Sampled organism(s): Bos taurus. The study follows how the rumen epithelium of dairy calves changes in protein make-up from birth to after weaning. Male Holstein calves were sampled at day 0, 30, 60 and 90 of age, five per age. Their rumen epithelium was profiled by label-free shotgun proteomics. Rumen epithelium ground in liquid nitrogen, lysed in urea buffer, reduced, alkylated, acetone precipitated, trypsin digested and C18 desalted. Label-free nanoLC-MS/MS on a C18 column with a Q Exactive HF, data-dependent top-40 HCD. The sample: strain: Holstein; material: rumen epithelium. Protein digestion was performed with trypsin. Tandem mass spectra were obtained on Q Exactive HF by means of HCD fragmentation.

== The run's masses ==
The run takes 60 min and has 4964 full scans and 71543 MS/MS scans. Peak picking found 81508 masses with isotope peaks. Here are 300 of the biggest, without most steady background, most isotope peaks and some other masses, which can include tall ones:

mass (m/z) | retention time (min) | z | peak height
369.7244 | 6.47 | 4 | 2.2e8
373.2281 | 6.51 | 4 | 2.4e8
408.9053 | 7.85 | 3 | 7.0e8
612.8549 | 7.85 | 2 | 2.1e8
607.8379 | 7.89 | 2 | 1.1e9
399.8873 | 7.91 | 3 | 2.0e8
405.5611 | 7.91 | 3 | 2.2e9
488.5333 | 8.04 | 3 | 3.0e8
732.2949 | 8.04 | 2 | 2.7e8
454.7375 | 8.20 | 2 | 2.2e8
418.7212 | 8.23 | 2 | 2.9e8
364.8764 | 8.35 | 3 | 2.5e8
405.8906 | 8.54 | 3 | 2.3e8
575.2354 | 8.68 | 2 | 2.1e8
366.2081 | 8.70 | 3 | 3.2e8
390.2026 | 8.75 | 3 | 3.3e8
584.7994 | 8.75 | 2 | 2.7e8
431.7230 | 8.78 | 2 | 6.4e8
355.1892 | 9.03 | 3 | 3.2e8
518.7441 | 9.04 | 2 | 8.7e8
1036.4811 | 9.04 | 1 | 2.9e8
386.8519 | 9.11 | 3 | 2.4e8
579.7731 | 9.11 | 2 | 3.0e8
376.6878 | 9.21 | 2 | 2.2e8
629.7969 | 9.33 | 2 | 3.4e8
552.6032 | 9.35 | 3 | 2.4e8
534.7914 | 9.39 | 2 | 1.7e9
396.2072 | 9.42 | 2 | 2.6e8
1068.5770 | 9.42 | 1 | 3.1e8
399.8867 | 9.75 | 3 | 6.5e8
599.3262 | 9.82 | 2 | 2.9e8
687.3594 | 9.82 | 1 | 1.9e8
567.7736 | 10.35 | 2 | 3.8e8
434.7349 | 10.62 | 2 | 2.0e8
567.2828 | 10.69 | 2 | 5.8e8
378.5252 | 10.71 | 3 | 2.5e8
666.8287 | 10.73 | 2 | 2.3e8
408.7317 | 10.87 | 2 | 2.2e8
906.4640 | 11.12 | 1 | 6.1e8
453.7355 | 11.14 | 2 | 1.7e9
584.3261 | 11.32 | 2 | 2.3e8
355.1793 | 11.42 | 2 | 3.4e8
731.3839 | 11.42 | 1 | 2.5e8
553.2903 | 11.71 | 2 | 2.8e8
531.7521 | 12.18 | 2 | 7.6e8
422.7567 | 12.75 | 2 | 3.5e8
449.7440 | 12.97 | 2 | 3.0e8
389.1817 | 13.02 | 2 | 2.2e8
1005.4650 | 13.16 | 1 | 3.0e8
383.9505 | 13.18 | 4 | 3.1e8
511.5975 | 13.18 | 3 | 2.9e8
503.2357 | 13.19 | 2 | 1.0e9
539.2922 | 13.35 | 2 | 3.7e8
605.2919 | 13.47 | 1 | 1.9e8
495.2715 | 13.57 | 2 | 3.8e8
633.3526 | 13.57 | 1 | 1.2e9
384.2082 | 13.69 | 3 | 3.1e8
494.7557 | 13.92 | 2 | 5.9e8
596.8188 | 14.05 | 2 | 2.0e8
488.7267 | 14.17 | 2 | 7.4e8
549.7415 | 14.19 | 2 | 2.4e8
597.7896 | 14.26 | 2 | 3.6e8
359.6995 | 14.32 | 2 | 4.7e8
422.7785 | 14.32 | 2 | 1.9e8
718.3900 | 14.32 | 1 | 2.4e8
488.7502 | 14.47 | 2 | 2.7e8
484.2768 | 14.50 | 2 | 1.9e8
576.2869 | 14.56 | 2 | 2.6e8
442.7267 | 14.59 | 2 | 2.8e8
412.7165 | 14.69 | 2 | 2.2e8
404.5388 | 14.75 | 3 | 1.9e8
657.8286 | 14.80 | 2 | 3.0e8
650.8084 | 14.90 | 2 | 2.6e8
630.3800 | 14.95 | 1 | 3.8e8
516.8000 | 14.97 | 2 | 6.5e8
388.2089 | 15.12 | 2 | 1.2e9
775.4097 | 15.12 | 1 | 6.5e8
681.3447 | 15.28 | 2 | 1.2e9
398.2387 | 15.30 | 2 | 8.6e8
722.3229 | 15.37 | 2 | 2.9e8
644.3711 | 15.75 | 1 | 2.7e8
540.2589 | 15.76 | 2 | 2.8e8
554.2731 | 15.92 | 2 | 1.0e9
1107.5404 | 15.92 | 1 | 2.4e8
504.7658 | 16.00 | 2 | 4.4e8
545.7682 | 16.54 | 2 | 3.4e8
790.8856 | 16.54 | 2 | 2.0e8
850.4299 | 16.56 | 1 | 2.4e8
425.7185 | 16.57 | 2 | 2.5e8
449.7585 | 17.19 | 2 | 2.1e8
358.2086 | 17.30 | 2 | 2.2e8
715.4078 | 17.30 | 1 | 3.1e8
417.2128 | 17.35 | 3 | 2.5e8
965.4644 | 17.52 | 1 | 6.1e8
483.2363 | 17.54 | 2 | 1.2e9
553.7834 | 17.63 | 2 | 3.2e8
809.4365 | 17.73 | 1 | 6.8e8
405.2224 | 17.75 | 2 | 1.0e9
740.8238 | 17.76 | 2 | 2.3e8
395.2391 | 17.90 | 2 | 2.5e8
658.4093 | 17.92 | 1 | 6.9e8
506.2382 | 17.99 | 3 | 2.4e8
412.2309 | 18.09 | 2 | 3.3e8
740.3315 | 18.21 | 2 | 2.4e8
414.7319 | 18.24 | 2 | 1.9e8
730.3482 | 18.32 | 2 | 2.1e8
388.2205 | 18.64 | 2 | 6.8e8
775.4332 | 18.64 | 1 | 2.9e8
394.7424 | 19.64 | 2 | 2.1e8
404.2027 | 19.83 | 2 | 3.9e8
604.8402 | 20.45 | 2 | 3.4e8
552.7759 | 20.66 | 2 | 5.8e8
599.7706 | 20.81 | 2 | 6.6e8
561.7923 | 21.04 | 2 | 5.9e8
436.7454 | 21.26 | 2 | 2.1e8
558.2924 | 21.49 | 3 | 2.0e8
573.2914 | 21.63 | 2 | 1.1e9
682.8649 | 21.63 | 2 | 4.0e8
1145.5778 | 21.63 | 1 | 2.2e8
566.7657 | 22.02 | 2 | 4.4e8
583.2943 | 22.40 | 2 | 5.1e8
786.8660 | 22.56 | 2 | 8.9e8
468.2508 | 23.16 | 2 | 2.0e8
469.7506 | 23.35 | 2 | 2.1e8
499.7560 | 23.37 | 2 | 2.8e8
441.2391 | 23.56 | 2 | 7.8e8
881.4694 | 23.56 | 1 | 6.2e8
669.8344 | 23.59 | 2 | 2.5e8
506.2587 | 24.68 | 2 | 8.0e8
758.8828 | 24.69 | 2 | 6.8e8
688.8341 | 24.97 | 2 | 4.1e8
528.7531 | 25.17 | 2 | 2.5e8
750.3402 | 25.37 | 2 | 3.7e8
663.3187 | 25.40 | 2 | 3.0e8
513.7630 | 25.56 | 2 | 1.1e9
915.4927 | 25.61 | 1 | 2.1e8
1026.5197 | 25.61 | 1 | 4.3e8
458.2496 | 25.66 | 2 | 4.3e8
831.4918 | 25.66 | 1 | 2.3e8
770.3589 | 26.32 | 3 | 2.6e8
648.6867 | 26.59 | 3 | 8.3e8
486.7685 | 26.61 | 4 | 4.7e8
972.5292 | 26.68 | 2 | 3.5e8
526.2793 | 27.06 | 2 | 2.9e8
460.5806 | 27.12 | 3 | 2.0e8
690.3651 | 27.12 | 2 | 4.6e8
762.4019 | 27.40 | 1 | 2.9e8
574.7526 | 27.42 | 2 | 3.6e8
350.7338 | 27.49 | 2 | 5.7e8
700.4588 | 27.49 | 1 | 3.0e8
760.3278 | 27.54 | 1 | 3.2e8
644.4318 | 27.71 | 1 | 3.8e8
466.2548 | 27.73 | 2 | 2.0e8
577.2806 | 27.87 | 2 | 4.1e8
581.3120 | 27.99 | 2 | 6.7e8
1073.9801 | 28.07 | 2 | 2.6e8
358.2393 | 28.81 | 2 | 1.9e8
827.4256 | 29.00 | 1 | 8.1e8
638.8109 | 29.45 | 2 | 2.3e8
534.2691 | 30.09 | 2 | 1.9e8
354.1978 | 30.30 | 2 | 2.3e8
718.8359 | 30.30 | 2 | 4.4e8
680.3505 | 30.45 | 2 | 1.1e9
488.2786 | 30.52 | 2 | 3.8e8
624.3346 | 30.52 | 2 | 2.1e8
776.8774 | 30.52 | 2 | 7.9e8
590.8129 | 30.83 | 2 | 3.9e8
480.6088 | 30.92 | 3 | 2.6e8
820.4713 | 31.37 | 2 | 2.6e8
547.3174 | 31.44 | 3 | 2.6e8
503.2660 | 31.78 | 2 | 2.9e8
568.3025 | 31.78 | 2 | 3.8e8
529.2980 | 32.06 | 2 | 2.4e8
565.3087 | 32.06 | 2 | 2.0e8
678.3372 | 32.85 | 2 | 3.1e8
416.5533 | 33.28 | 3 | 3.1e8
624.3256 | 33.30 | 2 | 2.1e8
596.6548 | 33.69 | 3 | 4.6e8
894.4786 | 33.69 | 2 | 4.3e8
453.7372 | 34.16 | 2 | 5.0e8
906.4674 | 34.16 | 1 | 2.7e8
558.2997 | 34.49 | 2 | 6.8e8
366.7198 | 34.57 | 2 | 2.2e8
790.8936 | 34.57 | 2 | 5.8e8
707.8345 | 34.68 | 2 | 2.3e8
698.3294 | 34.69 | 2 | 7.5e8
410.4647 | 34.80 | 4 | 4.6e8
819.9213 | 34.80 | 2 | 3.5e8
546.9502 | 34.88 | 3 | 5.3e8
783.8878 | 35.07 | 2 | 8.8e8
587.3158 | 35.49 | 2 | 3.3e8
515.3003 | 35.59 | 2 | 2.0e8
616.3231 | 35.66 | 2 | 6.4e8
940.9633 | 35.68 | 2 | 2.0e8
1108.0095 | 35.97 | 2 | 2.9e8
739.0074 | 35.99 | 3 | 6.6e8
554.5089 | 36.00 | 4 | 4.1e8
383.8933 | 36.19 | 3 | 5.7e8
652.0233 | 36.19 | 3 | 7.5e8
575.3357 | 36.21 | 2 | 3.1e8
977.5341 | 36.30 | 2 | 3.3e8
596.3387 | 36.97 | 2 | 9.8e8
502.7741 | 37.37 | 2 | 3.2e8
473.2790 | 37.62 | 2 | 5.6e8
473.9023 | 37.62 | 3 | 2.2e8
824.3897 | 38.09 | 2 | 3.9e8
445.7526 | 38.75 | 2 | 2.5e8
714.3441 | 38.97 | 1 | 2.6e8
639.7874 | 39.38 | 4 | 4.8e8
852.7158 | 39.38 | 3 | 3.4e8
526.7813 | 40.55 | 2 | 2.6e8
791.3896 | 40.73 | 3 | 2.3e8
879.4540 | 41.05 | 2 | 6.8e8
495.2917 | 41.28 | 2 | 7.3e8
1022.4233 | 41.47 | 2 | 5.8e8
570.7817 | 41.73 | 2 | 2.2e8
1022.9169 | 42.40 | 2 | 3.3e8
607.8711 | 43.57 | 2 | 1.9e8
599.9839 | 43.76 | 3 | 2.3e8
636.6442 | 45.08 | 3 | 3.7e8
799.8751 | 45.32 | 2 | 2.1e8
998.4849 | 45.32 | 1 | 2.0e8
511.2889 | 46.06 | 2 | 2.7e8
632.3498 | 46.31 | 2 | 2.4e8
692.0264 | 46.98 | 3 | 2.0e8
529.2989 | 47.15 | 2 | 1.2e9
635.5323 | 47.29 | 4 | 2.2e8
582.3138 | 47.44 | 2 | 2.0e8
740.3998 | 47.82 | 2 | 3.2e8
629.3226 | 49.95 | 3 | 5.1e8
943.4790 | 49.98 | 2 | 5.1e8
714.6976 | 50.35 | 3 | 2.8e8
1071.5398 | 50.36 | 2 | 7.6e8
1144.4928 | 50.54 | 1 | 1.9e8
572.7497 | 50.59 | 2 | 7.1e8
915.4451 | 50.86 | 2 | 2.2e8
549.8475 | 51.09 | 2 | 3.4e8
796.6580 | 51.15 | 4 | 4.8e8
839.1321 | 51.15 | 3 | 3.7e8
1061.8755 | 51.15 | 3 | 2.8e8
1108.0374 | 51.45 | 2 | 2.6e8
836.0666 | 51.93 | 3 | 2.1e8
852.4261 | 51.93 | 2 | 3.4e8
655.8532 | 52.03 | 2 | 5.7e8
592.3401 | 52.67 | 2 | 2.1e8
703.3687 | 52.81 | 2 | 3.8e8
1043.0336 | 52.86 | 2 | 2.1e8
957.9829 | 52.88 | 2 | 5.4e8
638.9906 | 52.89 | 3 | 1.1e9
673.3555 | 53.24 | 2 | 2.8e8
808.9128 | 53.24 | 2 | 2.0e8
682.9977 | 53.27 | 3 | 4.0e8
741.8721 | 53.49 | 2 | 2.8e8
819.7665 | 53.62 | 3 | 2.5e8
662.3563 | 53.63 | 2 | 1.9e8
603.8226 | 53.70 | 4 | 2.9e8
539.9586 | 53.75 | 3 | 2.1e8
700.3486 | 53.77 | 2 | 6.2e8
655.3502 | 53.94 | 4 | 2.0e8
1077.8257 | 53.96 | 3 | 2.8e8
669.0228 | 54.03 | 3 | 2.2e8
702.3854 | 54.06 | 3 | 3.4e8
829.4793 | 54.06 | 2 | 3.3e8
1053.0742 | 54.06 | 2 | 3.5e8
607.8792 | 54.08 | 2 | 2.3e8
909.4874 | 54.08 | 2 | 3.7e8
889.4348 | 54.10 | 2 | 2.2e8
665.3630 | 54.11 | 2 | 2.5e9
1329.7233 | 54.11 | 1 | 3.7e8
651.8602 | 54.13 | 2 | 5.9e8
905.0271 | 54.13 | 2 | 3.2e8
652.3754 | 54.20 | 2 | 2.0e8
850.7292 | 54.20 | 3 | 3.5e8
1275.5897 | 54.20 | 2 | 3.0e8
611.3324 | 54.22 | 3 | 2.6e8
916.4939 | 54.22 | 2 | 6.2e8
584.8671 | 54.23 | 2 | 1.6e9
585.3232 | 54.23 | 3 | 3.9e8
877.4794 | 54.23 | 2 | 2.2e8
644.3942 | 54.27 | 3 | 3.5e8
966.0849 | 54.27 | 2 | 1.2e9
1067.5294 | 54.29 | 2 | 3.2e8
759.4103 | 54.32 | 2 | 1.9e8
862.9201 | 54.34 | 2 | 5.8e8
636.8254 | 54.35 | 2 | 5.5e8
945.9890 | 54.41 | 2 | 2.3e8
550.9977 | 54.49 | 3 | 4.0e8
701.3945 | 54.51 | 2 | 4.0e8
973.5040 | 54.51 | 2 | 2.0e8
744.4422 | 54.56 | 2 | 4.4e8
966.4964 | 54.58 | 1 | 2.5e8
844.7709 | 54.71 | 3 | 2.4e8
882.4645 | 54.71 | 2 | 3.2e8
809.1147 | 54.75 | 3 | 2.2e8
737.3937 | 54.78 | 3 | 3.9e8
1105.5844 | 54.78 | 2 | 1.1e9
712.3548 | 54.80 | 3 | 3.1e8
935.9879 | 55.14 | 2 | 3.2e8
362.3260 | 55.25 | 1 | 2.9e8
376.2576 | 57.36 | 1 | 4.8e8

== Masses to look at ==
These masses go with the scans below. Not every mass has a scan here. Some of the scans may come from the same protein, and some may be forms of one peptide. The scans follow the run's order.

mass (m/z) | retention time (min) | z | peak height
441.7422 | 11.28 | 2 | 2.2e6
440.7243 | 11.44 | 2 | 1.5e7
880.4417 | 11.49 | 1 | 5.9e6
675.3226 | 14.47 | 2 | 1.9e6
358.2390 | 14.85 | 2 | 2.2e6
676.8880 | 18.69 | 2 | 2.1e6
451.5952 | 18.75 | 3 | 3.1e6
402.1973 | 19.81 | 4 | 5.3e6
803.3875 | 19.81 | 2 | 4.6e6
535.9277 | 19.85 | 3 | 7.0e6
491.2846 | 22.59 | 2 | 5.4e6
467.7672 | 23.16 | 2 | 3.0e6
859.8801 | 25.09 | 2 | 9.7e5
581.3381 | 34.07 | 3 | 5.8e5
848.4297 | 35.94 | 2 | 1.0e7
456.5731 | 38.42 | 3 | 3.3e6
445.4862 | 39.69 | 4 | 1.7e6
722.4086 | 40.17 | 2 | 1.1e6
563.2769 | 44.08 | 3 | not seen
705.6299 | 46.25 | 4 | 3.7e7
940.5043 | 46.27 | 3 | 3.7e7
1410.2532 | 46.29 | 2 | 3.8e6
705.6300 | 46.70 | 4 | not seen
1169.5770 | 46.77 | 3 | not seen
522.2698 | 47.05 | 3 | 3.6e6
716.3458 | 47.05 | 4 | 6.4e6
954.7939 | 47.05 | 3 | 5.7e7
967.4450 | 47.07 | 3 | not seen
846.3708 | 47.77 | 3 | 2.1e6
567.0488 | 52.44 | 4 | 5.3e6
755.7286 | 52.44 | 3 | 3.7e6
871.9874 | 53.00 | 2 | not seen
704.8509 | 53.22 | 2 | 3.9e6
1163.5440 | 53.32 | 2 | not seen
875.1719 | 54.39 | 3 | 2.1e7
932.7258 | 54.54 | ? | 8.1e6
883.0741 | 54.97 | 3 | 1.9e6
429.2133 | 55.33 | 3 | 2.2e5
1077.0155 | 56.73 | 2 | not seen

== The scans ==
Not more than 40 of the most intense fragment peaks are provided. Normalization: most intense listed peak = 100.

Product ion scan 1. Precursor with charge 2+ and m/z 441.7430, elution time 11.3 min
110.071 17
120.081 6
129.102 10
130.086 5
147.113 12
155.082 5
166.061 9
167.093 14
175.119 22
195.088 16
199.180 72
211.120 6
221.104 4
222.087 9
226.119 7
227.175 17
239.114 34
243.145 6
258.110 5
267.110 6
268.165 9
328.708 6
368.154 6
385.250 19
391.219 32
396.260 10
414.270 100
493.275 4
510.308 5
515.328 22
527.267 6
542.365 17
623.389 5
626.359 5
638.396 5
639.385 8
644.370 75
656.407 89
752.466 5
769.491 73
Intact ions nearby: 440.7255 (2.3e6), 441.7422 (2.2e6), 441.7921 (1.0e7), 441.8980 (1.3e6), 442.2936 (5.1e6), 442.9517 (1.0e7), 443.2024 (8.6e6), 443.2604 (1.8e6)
Fragment assignments: 175.119 y1, 515.328 y4, 644.370 y5, 239.114 b2, 368.154 b3, 626.359 y5-18, 221.104 b2-18, 211.120 a2, 110.071 immonium H
ID: HTEQVLR
Reliability: leaning
Close rivals: THEQVLR (doubtful)
Protein: Mitochondrial inner membrane m-AAA protease component paraplegin (SPG7, A0AAA9SJL3), if the peptide is right
Probable second peptide in the scan: ILNKPGLK [z=2] - 147.113 y1, 227.175 b2, 414.270 y4, 542.365 y5, 623.389 b6, 656.407 y6, 769.491 y7

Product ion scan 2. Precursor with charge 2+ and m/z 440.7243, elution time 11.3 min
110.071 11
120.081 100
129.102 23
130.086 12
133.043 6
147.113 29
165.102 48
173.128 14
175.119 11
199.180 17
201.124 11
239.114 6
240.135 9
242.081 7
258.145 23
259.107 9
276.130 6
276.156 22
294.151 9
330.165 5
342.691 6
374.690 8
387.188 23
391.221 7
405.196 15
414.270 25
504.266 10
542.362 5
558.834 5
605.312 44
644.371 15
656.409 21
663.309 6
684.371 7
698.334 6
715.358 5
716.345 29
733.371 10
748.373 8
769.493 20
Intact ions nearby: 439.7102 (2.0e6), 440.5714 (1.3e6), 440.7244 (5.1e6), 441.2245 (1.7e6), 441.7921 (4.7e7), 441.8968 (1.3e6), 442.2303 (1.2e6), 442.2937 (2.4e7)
Fragment assignments: 147.113 y1, 276.156 y2, 405.196 y3, 504.266 y4, 605.312 y5, 733.371 y6, 276.130 b2, 129.102 y1-18, 130.086 y1-17, 258.145 y2-18, 387.188 y3-18, 294.151 y5-18(2+), 715.358 y6-18, 716.345 y6-17, 259.107 b2-17, 173.128 internal-TV-28, 201.124 internal-TV, 330.165 internal-TVE, 120.081 immonium F
ID: FQTVEEK
Reliability: fairly confident
Close rivals: none
Protein: Large ribosomal subunit protein uL3 (RPL3, P39872)

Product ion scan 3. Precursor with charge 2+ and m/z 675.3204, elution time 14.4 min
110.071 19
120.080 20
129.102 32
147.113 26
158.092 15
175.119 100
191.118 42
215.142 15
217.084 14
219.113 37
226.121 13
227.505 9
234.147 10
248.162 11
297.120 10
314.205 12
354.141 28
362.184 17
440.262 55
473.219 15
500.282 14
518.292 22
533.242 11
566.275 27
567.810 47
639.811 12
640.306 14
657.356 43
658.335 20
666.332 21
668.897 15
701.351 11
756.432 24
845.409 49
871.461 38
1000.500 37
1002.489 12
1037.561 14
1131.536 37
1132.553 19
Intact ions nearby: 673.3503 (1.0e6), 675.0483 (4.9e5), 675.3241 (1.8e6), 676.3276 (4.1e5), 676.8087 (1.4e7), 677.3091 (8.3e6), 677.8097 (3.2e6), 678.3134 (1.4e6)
Fragment assignments: 175.119 y1, 440.262 y4, 756.432 y7, 871.461 y8, 1000.500 y9, 1131.536 y10, 566.275 y10(2+), 639.811 y11(2+), 219.113 b2, 158.092 y1-17, 191.118 a2, 666.332 precursor-18(2+), 120.080 immonium F
ID: AFMEDSTKPAPR
Reliability: fairly confident
Close rivals: none
Protein: Olfactomedin like 1 (OLFML1, F1N583)

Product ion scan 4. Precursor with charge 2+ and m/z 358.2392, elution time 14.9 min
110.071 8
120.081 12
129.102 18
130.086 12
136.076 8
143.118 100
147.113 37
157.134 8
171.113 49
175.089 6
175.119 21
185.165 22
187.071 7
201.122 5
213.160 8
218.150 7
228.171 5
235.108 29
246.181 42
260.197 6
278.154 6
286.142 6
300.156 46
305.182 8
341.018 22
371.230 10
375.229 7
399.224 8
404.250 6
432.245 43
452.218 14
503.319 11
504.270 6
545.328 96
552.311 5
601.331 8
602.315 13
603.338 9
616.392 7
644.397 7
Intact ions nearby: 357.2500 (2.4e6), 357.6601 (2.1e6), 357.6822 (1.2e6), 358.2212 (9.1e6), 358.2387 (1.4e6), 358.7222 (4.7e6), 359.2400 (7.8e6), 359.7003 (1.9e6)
Fragment assignments: 147.113 y1, 218.150 y2, 305.182 y3, 404.250 y4, 503.319 y5, 213.160 b2, 129.102 y1-18, 130.086 y1-17, 201.122 y2-17, 185.165 a2
ID: VLVVSAK
Reliability: fairly confident
Close rivals: none
Protein: BolA-like protein 2 (BOLA2B, A0ABI0NYX0)

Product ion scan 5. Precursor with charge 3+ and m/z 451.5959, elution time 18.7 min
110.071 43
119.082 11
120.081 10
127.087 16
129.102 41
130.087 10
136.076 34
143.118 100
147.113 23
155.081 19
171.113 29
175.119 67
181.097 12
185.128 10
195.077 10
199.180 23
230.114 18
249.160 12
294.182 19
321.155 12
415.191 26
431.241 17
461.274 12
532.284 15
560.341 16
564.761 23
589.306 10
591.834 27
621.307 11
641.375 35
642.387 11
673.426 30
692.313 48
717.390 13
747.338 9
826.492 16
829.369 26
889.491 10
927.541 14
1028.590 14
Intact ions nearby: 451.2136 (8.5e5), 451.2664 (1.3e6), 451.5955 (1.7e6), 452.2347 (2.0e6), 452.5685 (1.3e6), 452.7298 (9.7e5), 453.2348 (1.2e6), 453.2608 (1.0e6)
Fragment assignments: 147.113 y1, 294.182 y2, 431.241 y3, 641.375 y5, 826.492 y7, 927.541 y8, 1028.590 y9, 591.834 y11(2+), 171.113 b2, 129.102 y1-18, 130.087 y1-17, 143.118 a2, 110.071 immonium H, 120.081 immonium F
ID: GIGPTTGKPLHFK
Reliability: confident
Close rivals: none
Protein: Peptidyl-prolyl cis-trans isomerase D (PPID, P26882)

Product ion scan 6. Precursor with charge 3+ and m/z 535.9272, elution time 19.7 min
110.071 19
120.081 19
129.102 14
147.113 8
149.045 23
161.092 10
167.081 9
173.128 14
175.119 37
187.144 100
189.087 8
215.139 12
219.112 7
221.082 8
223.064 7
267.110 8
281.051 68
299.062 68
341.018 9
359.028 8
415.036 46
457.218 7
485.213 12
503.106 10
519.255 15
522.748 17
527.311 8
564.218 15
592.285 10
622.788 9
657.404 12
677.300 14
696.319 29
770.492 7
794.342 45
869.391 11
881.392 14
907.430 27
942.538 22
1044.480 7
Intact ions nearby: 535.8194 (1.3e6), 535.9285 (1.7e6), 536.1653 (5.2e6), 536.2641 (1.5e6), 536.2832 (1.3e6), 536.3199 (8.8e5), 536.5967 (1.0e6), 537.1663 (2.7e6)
Fragment assignments: 175.119 y1, 592.285 y4, 794.342 y6, 907.430 y7, 1044.480 y8, 522.748 y8(2+), 622.788 y10(2+), 696.319 y11(2+), 215.139 b2, 187.144 a2, 219.112 internal-FA, 267.110 internal-EH, 485.213 internal-FAEH, 110.071 immonium H, 120.081 immonium F
ID: TIFAEHISDEC(+57.02)KR
Reliability: confident
Close rivals: none
Protein: Large ribosomal subunit protein uL3 (RPL3, P39872)

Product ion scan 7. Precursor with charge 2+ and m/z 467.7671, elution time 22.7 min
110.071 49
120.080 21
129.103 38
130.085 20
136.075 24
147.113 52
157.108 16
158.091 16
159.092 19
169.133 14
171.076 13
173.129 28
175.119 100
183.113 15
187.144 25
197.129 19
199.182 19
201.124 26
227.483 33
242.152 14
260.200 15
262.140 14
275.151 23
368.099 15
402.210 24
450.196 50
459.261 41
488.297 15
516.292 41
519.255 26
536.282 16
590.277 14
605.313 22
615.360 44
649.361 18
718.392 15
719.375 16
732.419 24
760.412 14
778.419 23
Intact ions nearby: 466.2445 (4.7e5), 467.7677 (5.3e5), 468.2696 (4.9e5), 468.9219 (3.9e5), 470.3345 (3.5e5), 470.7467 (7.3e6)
Fragment assignments: 175.119 y1, 615.360 y5, 778.419 y6, 516.292 b4, 760.412 b6, 157.108 y1-18, 158.091 y1-17, 402.210 y3-17, 488.297 a4, 732.419 a6, 120.080 immonium F, 136.075 immonium Y
ID: RYPVPFR
Reliability: confident
Close rivals: none
Protein: UDP-glucuronosyltransferase (UGT1A1, A7YWD3)

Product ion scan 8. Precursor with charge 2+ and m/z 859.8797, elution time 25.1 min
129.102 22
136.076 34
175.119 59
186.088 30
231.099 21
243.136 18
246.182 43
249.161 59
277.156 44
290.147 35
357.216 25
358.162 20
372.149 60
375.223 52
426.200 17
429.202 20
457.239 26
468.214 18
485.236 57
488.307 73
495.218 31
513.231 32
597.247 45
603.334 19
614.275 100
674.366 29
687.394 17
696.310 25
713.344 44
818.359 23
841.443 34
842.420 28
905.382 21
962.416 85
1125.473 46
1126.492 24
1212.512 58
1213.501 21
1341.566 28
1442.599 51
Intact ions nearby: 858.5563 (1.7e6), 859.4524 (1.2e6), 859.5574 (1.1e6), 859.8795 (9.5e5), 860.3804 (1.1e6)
Fragment assignments: 175.119 y1, 290.147 y2, 818.359 y7, 905.382 y8, 962.416 y9, 1125.473 y10, 1212.512 y11, 1341.566 y12, 1442.599 y13, 277.156 b2, 249.161 a2, 136.076 immonium Y
ID: YLTESYGSGQDIDDR
Reliability: confident
Close rivals: none
Protein: Unconventional myosin-VI (MYO6, E1BPK6)

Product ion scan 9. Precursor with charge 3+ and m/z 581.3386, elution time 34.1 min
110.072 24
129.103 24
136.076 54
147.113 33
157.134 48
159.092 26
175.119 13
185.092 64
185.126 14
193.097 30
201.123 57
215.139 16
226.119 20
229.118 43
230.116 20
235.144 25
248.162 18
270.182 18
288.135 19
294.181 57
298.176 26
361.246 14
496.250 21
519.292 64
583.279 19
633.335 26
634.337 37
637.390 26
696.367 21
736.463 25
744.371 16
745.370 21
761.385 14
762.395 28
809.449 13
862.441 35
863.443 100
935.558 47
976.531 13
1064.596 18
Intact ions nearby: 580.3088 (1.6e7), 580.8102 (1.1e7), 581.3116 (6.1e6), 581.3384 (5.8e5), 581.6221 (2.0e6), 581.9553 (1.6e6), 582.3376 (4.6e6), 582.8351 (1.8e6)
Fragment assignments: 147.113 y1, 248.162 y2, 361.246 y3, 185.126 b2, 129.103 y1-18, 294.181 y5-18(2+), 634.337 b11-17(2+), 157.134 a2, 110.072 immonium H, 136.076 immonium Y
ID: AISYHLVQKPFPLTK
Reliability: fairly confident
Close rivals: none
Protein: FAST kinase domain-containing protein 4 (TBRG4, Q3SZK4)

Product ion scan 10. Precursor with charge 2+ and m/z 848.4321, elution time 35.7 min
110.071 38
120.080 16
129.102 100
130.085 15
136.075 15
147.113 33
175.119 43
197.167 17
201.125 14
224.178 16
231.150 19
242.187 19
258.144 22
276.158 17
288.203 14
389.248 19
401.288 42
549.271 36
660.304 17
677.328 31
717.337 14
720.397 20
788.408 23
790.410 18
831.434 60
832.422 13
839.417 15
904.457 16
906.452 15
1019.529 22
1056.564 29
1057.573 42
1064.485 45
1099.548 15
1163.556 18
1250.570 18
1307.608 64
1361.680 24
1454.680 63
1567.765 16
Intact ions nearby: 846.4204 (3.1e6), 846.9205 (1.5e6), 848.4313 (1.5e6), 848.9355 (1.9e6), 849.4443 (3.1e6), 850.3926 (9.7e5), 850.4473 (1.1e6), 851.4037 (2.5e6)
Fragment assignments: 147.113 y1, 276.158 y2, 549.271 y4, 677.328 y5, 790.410 y6, 904.457 y7, 1064.485 y8, 1163.556 y9, 1454.680 y12, 1567.765 y13, 242.187 b2, 906.452 b8, 1019.529 b9, 129.102 y1-18, 130.085 y1-17, 258.144 y2-18, 660.304 y5-17, 224.178 b2-18, 120.080 immonium F
ID: KLFGSVC(+57.02)NIQC(+57.02)LEK
Reliability: confident
Close rivals: none
Protein: Thiopurine S-methyltransferase (TPMT, Q17QQ2)

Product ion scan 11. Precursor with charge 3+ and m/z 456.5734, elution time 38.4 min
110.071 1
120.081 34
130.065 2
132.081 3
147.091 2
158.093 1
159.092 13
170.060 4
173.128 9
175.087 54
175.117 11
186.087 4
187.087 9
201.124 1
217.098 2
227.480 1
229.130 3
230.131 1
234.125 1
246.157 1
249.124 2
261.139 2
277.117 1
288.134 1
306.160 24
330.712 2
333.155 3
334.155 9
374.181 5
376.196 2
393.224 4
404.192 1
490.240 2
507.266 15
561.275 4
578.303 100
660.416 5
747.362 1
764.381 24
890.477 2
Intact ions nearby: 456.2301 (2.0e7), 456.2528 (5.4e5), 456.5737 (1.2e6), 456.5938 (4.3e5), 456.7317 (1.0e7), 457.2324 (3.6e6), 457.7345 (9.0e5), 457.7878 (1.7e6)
Fragment assignments: 175.117 y1, 660.416 y5, 330.712 y5(2+), 890.477 y7, 201.124 b2, 158.093 y1-17, 173.128 a2, 120.081 immonium F
ID: TVFEDDPFLKR with an M+1 precursor
Reliability: tentative
Close rivals: none
Protein: UDP-glucuronosyltransferase (UGT1A1, A7YWD3), if the peptide is right

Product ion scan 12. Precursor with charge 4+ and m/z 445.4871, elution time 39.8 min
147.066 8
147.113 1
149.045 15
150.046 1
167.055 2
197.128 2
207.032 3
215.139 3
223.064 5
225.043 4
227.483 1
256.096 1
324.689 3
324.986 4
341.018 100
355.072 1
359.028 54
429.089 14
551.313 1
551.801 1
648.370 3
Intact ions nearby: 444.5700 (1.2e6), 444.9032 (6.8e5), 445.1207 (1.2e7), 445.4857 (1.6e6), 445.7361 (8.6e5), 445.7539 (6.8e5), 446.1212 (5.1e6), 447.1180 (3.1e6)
Fragment assignments: 147.113 y1, 256.096 b3-18
ID: DSALLLSAC(+57.02)SHLLHNK
Reliability: tentative
Close rivals: none
Protein: UDP-glucuronosyltransferase (UGT1A1, A7YWD3), if the peptide is right

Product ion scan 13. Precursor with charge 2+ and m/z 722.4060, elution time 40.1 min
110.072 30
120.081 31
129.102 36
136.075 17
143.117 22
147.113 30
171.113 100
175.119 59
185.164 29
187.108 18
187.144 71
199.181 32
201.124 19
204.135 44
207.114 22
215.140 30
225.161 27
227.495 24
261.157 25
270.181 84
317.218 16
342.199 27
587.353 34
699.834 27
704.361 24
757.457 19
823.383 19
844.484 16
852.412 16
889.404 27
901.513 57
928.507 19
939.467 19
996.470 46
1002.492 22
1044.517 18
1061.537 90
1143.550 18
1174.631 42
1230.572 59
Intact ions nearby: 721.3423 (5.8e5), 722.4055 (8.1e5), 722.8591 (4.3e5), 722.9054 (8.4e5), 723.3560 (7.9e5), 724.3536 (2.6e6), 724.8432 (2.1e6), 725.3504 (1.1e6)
Fragment assignments: 147.113 y1, 261.157 y2, 587.353 y6, 757.457 y8, 844.484 y9, 901.513 y10, 1061.537 y11, 1174.631 y12, 171.113 b2, 270.181 b3, 129.102 y1-18, 1044.517 y11-17, 143.117 a2
ID: VAVIC(+57.02)GSGLGGLVNK
Reliability: confident
Close rivals: none
Protein: Purine nucleoside phosphorylase (PNP, P55859)

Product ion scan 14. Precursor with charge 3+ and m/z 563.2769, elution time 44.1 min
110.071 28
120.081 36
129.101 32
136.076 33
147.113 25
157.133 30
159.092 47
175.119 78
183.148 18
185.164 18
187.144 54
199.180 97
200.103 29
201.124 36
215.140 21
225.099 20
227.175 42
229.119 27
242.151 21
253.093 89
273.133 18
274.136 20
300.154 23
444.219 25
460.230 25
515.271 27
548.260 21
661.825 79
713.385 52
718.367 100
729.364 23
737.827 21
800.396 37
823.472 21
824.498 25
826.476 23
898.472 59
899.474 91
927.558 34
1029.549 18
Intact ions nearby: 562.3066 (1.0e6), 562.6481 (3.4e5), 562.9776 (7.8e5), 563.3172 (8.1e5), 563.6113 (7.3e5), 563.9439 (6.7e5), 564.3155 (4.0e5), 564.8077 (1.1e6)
Fragment assignments: nothing assigned
ID: not identified

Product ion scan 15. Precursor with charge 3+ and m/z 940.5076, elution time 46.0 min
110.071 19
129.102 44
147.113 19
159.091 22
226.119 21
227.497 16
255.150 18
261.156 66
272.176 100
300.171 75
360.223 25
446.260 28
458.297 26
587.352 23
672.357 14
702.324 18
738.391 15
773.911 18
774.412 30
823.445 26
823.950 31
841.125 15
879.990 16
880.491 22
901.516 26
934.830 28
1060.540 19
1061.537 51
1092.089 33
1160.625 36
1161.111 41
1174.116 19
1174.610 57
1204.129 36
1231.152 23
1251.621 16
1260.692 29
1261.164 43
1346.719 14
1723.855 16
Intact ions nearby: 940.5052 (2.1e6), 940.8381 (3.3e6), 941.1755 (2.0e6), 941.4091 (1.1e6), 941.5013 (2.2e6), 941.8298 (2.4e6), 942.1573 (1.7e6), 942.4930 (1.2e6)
Against scan 13, this peptide measures about 1375.70 Da heavier. The peaks in common include that scan's y1, y2, y6, y10, y11 and y12.
Fragment assignments: 147.113 y1, 261.156 y2, 360.223 y3, 587.352 y6, 901.516 y10, 1061.537 y11, 1174.610 y12, 1092.089 y21(2+), 1160.625 y22(2+), 1204.129 y23(2+), 1260.692 y24(2+), 300.171 b2, 738.391 b6, 773.911 b13(2+), 823.445 b14(2+), 879.990 b15(2+), 1060.540 b19(2+), 1174.116 b22(2+), 129.102 y1-18, 272.176 a2, 934.830 precursor-17(3+), 226.119 internal-PQ, 110.071 immonium H, 159.091 immonium W, 774.412 b13(2+)+i, 823.950 b14(2+)+i, 880.491 b15(2+)+i
ID: WLLSHTEQRPQVAVIC(+57.02)GSGLGGLVNK
Reliability: confident
Close rivals: none
Protein: Purine nucleoside phosphorylase (PNP, P55859)

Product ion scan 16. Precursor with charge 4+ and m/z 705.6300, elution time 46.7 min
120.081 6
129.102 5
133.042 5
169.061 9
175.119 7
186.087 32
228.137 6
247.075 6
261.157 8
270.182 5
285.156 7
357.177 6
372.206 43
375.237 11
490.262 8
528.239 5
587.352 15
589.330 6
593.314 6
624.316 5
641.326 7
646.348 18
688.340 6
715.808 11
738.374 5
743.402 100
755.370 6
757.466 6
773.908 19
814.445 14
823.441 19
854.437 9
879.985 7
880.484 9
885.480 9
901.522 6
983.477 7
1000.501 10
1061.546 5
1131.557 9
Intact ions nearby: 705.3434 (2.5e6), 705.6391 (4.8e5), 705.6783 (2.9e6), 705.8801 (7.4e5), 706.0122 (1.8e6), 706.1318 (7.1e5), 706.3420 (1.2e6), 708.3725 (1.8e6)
The same neutral mass as scan 15, at another charge. Shared peaks include scan 15's b13(2+), b14(2+), b15(2+), y2, y6, y10 and y11.
Fragment assignments: 261.157 y2, 587.352 y6, 757.466 y8, 901.522 y10, 1061.546 y11, 773.908 b13(2+), 823.441 b14(2+), 879.985 b15(2+), 129.102 y1-18, 814.445 b14-18(2+), 228.137 internal-GLG, 270.182 internal-VAV, 285.156 internal-GLGG, 133.042 immonium C(cam), 880.484 b15(2+)+i
ID: WLLSHTEQRPQVAVIC(+57.02)GSGLGGLVNK
Reliability: fairly confident
Close rivals: none
Protein: Purine nucleoside phosphorylase (PNP, P55859)

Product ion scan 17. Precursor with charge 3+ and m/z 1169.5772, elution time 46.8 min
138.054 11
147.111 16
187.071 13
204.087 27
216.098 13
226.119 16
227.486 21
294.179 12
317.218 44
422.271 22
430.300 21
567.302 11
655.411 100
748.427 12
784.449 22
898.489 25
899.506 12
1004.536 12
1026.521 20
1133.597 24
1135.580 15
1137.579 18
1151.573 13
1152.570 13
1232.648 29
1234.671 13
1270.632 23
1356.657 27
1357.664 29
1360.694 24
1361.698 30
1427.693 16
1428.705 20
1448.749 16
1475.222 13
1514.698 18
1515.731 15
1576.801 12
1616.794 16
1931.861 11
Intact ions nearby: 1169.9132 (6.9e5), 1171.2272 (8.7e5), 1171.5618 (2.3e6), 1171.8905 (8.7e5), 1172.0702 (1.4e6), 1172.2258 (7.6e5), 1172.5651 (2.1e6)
Fragment assignments: 147.111 y1, 317.218 y3, 430.300 y4, 655.411 y6, 784.449 y7, 898.489 y8, 1270.632 y11, 1357.664 y12, 1428.705 y13, 1515.731 y14, 1616.794 y15, 1931.861 y18, 422.271 b4, 1133.597 b10, 567.302 b10(2+), 1232.648 b11, 1137.579 y10-18, 187.071 internal-GE, 216.098 internal-QS, 226.119 internal-PQ, 294.179 internal-PPV
ID: KPPVPLDWAEVQSQGEETSASDQ(+0.98)QNEPQLGLK
Reliability: doubtful
Close rivals: KPPVPLDWAEVQSQGEETSASDQQ(+0.98)NEPQLGLK (doubtful); KPPVPLDWAEVQSQGEETSASDQQN(+0.98)EPQLGLK (doubtful); KPPVPLDWAEVQSQGEETSASDQQNEPQLGLK with an M+1 precursor (doubtful)
Protein: SUMO-activating enzyme subunit 2 (UBA2, A4FV12), if the peptide is right

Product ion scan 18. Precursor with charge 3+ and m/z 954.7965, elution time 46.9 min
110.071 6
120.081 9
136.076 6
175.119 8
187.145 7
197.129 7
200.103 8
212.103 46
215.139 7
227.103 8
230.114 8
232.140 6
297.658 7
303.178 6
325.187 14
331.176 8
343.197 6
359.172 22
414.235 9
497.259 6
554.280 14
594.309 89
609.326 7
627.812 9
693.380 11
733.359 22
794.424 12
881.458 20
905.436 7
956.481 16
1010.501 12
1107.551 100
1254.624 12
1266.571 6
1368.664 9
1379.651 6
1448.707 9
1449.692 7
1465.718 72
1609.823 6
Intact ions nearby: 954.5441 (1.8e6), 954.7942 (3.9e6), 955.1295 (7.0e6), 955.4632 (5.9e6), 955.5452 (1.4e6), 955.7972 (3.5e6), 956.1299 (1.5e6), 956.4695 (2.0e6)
Fragment assignments: 175.119 y1, 232.140 y2, 303.178 y3, 497.259 y5, 594.309 y6, 297.658 y6(2+), 693.380 y7, 794.424 y8, 881.458 y9, 1010.501 y10, 1107.551 y11, 554.280 y11(2+), 1254.624 y12, 627.812 y12(2+), 1368.664 y13, 1465.718 y14, 733.359 y14(2+), 215.139 b2, 343.197 b3, 414.235 b4, 905.436 b8, 1448.707 y14-17, 197.129 b2-18, 325.187 b3-18, 1266.571 b11-18, 1379.651 b12-18, 187.145 a2, 200.103 internal-QA, 212.103 internal-PN, 227.103 internal-PE, 230.114 internal-TQ, 359.172 internal-PNF, 110.071 immonium H, 120.081 immonium F, 136.076 immonium Y
ID: LTQAQTFDYSEIPNFPESTVPGHAGR
Reliability: confident
Close rivals: none
Protein: Purine nucleoside phosphorylase (PNP, P55859)

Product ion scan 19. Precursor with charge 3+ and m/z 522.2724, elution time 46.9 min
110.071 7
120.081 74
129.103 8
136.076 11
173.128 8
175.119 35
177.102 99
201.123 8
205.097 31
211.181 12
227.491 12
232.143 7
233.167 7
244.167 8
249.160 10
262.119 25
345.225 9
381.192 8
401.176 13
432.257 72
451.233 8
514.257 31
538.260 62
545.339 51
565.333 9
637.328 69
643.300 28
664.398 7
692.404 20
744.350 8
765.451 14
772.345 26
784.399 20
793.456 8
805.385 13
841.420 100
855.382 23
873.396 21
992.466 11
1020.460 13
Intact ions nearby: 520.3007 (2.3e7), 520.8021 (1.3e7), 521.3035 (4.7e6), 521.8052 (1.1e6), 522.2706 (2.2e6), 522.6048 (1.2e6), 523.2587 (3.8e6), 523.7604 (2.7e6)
Fragment assignments: 175.119 y1, 232.143 y2, 345.225 y3, 432.257 y4, 545.339 y5, 692.404 y6, 793.456 y7, 401.176 b3, 514.257 b4, 643.300 b5, 772.345 b6, 873.396 b7, 1020.460 b8, 855.382 b7-18, 744.350 a6, 992.466 a8, 173.128 internal-IS-28, 201.123 internal-IS, 120.081 immonium F
ID: REDLEETFISLGR
Reliability: confident
Close rivals: none
Protein: UDP-glucuronosyltransferase (UGT1A1, A7YWD3)
Probable second peptide in the scan: GFGFVSFER [z=2] - 205.097 b2, 262.119 b3, 538.260 y4, 637.328 y5, 784.399 y6, 841.420 y7

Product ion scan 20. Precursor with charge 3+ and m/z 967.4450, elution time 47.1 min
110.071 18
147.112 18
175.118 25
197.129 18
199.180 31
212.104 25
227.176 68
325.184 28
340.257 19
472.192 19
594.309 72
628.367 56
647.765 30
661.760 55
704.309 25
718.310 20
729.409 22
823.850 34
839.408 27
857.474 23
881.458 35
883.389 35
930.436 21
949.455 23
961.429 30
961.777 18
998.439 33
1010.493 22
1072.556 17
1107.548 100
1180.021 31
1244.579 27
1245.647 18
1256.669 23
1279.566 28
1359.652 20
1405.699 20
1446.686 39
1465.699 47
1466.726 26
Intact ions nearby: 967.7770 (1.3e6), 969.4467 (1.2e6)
Fragment assignments: 175.118 y1, 594.309 y6, 881.458 y9, 1010.493 y10, 1107.548 y11, 1465.699 y14, 1180.021 y21(2+), 1279.566 y23(2+), 197.129 b2-18, 325.184 b3-18, 961.429 precursor-18(3+), 961.777 precursor-17(3+), 110.071 immonium H
ID: LTQAQTFDYSEIPNFPESTVPGHAGR with a calcium ion in place of two protons (+37.947 Da) (unlocalised)
Reliability: tentative
Close rivals: none
Protein: Purine nucleoside phosphorylase (PNP, P55859), if the peptide is right

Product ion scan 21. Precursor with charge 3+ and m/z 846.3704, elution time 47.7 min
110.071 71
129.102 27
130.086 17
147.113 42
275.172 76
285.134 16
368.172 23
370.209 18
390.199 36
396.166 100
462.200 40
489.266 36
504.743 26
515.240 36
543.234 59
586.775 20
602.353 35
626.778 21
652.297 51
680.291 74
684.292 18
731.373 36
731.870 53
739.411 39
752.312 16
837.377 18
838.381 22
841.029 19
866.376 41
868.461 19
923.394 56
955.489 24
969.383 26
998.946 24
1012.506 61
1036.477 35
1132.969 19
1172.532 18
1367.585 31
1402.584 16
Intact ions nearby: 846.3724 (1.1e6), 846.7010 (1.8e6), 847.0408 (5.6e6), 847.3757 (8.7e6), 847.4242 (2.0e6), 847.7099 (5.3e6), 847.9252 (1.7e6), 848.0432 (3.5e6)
Fragment assignments: 396.166 b3, 543.234 b4, 680.291 b5, 866.376 b6, 923.394 b7, 462.200 b7(2+), 368.172 a3, 515.240 a4, 652.297 a5, 838.381 a6, 110.071 immonium H
ID: (-17.03)-QFHFHWGAVNEWGSEHTVDDR
Reliability: leaning
Close rivals: none
Protein: Carbonic anhydrase (CA5A, A0AAA9T217), if the peptide is right

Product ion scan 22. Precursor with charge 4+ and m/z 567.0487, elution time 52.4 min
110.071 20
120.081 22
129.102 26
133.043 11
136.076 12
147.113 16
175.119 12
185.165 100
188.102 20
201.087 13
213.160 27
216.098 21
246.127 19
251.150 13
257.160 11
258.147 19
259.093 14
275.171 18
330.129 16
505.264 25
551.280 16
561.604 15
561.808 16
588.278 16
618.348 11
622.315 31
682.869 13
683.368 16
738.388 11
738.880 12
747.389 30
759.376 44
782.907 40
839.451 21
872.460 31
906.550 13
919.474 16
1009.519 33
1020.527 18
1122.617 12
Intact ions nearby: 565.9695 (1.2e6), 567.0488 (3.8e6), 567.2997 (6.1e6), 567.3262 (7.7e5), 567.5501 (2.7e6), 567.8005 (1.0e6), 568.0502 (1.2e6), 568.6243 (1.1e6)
Fragment assignments: 147.113 y1, 275.171 y2, 551.280 y4, 622.315 y5, 759.376 y6, 872.460 y7, 1009.519 y8, 505.264 y8(2+), 561.808 y9(2+), 618.348 y10(2+), 682.869 y11(2+), 747.389 y12(2+), 782.907 y13(2+), 839.451 y14(2+), 919.474 y15(2+), 213.160 b2, 588.278 b5, 129.102 y1-18, 257.160 y2-18, 258.147 y2-17, 738.388 y12-18(2+), 738.880 y12-17(2+), 185.165 a2, 188.102 internal-NT-28, 201.087 internal-AE, 216.098 internal-NT, 251.150 internal-LH, 259.093 internal-EE, 330.129 internal-AEE, 110.071 immonium H, 120.081 immonium F, 133.043 immonium C(cam), 683.368 y11(2+)+i
ID: LVNTC(+57.02)LAEELLHIHAFEQK
Reliability: confident
Close rivals: none
Protein: BolA-like protein 2 (BOLA2B, A0ABI0NYX0)

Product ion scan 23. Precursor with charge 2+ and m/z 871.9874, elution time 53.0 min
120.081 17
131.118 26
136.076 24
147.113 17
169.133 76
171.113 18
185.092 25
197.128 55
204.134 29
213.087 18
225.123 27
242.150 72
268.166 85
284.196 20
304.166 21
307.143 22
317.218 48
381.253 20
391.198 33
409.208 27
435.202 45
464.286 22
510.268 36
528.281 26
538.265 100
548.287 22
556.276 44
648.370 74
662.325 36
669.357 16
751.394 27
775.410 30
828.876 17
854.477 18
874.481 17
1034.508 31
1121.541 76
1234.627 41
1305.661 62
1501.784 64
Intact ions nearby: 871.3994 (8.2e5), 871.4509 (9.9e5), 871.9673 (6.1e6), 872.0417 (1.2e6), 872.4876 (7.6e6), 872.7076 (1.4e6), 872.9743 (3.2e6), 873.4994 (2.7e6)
Fragment assignments: 147.113 y1, 197.128 b2, 268.166 b3, 381.253 b4, 169.133 a2
ID: PVALSC(+57.02)VLNIGAC(+57.02)KLK
Reliability: tentative
Close rivals: none
Protein: Peptidyl-prolyl cis-trans isomerase D (PPID, P26882), if the peptide is right

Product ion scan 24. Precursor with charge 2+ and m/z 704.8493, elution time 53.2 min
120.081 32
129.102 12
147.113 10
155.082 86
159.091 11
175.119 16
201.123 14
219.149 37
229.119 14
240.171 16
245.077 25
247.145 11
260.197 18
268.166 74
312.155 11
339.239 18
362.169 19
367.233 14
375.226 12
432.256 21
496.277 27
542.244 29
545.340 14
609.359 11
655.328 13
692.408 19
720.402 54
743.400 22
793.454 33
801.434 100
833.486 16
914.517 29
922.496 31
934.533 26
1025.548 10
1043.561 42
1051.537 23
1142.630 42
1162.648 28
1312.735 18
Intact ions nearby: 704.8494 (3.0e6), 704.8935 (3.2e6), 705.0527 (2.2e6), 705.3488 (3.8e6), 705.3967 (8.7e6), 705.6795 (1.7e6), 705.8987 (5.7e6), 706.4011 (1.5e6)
Compared with scan 19, the neutral mass is about 156.11 Da lighter. Shared peaks include scan 19's y1, y4, y5, y6 and y7.
Fragment assignments: 175.119 y1, 432.256 y4, 545.340 y5, 692.408 y6, 793.454 y7, 922.496 y8, 1051.537 y9, 245.077 b2, 120.081 immonium F
ID: EDLEETFISLGR
Reliability: confident
Close rivals: none
Protein: UDP-glucuronosyltransferase (UGT1A1, A7YWD3)

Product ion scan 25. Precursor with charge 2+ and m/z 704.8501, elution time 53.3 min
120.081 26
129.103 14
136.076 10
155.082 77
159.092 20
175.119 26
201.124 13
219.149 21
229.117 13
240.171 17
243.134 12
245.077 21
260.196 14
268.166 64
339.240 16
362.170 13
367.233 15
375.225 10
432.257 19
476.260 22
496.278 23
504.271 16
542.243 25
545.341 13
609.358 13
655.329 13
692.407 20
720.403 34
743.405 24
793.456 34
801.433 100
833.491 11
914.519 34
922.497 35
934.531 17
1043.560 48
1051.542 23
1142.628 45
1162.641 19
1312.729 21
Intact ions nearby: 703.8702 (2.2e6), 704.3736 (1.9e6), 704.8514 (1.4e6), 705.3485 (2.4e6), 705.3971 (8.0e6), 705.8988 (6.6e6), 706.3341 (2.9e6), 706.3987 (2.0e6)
The same precursor as scan 24 and at about the same time. Recurring here: scan 24's b2, y1, y4, y5, y6, y7, y8 and y9.
Fragment assignments: 175.119 y1, 432.257 y4, 545.341 y5, 692.407 y6, 793.456 y7, 922.497 y8, 1051.542 y9, 245.077 b2, 120.081 immonium F
ID: EDLEETFISLGR
Reliability: confident
Close rivals: none
Protein: UDP-glucuronosyltransferase (UGT1A1, A7YWD3)

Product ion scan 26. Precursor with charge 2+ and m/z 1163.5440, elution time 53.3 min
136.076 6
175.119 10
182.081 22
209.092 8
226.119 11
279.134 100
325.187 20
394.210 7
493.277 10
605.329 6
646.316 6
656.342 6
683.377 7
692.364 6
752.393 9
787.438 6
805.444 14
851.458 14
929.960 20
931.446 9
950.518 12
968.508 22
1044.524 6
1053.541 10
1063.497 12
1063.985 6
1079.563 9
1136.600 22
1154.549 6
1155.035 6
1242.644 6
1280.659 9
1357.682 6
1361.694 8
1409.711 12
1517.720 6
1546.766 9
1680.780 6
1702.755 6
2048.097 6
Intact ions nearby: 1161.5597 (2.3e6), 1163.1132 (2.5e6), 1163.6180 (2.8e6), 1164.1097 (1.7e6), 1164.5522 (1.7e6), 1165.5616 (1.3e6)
Fragment assignments: 175.119 y1, 931.446 y8, 1044.524 y9, 1357.682 y12, 1517.720 y13, 1680.780 b15, 1154.549 precursor-18(2+), 1155.035 precursor-17(2+), 136.076 immonium Y
ID: STQSLEYC(+57.02)AELLGLDQDDLR
Reliability: fairly confident
Close rivals: none
Protein: Unconventional myosin-VI (MYO6, E1BPK6)

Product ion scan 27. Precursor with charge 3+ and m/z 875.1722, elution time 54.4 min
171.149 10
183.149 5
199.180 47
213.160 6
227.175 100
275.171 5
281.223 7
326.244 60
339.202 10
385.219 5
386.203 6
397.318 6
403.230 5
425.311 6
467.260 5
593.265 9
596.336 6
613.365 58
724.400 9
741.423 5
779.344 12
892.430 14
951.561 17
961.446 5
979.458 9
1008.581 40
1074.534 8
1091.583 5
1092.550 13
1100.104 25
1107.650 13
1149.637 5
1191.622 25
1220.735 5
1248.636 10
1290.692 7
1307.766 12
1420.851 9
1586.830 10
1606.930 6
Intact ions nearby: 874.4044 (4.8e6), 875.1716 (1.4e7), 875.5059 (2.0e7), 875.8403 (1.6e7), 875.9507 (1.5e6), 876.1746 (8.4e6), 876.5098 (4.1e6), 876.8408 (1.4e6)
Fragment assignments: 275.171 y2, 403.230 y3, 613.365 y5, 741.423 y6, 951.561 y8, 1008.581 y9, 1107.650 y10, 1220.735 y11, 1307.766 y12, 1420.851 y13, 1606.930 y14, 1100.104 y20(2+), 1149.637 y21(2+), 227.175 b2, 326.244 b3, 425.311 b4, 385.219 y3-18, 386.203 y3-17, 596.336 y5-17, 724.400 y6-17, 1091.583 y20-17(2+), 199.180 a2, 397.318 a4, 213.160 internal-LV, 339.202 internal-PLQ, 467.260 internal-QPLQ, 593.265 internal-PVDGSH
ID: LLVVPVDGSHWLSLVGPLQPLQQK
Reliability: confident
Close rivals: none
Protein: UDP-glucuronosyltransferase (UGT1A1, A7YWD3)

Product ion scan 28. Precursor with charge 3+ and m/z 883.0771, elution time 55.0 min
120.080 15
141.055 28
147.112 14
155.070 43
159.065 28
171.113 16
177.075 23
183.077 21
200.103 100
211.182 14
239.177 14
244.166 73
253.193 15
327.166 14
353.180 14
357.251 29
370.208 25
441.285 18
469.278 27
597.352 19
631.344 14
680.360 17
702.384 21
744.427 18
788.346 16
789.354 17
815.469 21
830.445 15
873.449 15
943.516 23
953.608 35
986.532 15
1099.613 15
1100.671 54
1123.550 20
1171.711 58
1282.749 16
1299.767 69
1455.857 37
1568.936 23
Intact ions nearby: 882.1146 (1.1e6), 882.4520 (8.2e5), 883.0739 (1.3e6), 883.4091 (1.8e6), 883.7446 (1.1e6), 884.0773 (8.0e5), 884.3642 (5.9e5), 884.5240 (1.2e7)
Fragment assignments: 147.112 y1, 680.360 y6, 1123.550 y10, 171.113 b2
ID: VADPWGGSYMMESLTNDIYDAALK
Reliability: tentative
Close rivals: none
Protein: Methylmalonyl-CoA mutase, mitochondrial (MMUT, Q9GK13), if the peptide is right

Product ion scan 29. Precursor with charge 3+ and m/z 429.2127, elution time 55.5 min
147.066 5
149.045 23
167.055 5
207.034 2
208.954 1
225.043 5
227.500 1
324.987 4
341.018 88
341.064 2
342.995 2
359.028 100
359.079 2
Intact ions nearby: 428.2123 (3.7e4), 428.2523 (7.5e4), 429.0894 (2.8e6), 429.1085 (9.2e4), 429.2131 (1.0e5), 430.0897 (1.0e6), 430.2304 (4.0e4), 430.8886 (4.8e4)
Fragment assignments: nothing assigned
ID: unknown

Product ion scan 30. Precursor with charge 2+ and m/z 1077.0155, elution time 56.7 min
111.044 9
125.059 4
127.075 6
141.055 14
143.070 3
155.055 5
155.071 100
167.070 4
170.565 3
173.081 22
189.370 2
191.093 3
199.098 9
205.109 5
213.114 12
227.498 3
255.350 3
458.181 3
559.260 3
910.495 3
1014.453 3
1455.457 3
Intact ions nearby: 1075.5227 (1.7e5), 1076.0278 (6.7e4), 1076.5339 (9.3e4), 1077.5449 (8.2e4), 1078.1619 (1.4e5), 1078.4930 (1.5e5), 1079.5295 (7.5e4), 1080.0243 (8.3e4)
Fragment assignments: nothing assigned
ID: none found

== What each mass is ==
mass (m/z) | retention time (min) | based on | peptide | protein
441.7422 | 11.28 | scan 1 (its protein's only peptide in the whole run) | HTEQVLR (uncertain) | SPG7, if the peptide is right (rests on one peptide)
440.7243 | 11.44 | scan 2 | FQTVEEK | RPL3
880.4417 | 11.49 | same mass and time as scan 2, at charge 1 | FQTVEEK | RPL3
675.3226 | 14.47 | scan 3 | AFMEDSTKPAPR | OLFML1
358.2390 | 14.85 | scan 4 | VLVVSAK | BOLA2B
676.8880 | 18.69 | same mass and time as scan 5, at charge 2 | GIGPTTGKPLHFK | PPID
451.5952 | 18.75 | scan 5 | GIGPTTGKPLHFK | PPID
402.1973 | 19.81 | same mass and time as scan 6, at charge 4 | TIFAEHISDEC(+57.02)KR | RPL3
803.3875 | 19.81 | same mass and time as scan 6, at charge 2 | TIFAEHISDEC(+57.02)KR | RPL3
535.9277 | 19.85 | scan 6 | TIFAEHISDEC(+57.02)KR | RPL3
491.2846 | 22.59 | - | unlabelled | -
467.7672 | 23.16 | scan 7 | RYPVPFR | UGT1A1
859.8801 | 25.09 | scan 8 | YLTESYGSGQDIDDR | MYO6
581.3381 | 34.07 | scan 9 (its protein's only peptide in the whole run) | AISYHLVQKPFPLTK | TBRG4 (rests on one peptide)
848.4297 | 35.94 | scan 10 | KLFGSVC(+57.02)NIQC(+57.02)LEK | TPMT
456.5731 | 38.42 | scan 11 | TVFEDDPFLKR with an M+1 precursor (only a guess) | UGT1A1, if the peptide is right
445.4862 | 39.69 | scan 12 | DSALLLSAC(+57.02)SHLLHNK (uncertain) | UGT1A1, if the peptide is right
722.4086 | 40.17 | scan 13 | VAVIC(+57.02)GSGLGGLVNK | PNP
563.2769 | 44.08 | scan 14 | unlabelled | -
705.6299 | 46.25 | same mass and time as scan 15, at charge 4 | WLLSHTEQRPQVAVIC(+57.02)GSGLGGLVNK | PNP
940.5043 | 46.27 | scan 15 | WLLSHTEQRPQVAVIC(+57.02)GSGLGGLVNK | PNP
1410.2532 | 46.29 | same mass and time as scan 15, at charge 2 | WLLSHTEQRPQVAVIC(+57.02)GSGLGGLVNK | PNP
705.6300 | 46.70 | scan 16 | WLLSHTEQRPQVAVIC(+57.02)GSGLGGLVNK | PNP
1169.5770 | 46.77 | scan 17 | KPPVPLDWAEVQSQGEETSASDQ(+0.98)QNEPQLGLK (only a guess) | UBA2, if the peptide is right
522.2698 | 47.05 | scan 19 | REDLEETFISLGR | UGT1A1
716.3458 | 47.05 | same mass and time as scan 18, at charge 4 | LTQAQTFDYSEIPNFPESTVPGHAGR | PNP
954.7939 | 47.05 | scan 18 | LTQAQTFDYSEIPNFPESTVPGHAGR | PNP
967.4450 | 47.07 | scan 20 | LTQAQTFDYSEIPNFPESTVPGHAGR with a calcium ion in place of two protons (+37.947 Da); the site is not settled (only a guess) | PNP, if the peptide is right
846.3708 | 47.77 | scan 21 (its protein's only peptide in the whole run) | (-17.03)-QFHFHWGAVNEWGSEHTVDDR (uncertain) | CA5A, if the peptide is right (rests on one peptide)
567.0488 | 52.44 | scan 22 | LVNTC(+57.02)LAEELLHIHAFEQK | BOLA2B
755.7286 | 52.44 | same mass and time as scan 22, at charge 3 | LVNTC(+57.02)LAEELLHIHAFEQK | BOLA2B
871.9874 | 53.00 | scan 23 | PVALSC(+57.02)VLNIGAC(+57.02)KLK (uncertain) | PPID, if the peptide is right
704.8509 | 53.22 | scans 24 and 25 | EDLEETFISLGR | UGT1A1
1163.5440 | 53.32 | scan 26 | STQSLEYC(+57.02)AELLGLDQDDLR | MYO6
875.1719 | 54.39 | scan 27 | LLVVPVDGSHWLSLVGPLQPLQQK | UGT1A1
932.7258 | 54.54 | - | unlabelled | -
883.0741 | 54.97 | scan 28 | VADPWGGSYMMESLTNDIYDAALK (uncertain) | MMUT, if the peptide is right
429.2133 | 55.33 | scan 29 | unlabelled | -
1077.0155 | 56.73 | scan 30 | unlabelled | -

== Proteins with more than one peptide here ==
- Scans 2 and 6: 2 peptides of Large ribosomal subunit protein uL3 (RPL3, P39872). These scans cover residues 104-116 and 379-385 of its 403 residues.
- Scans 4 and 22: 2 peptides of BolA-like protein 2 (BOLA2B, A0ABI0NYX0). These scans cover residues 37-43 and 55-73 of its 86 residues.
- Scans 7, 19, 24, 25 and 27: 4 peptides of UDP-glucuronosyltransferase (UGT1A1, A7YWD3). These scans cover residues 30-53 and 78-97 of its 533 residues. Scans 11 and 12 may belong here too.
- Scans 8 and 26: 2 peptides of Unconventional myosin-VI (MYO6, E1BPK6). These scans cover residues 167-181 and 368-387 of its 1295 residues.
- Scans 13, 15, 16 and 18: 3 peptides of Purine nucleoside phosphorylase (PNP, P55859). These scans cover residues 16-67 of its 289 residues. Scan 20 may belong here too.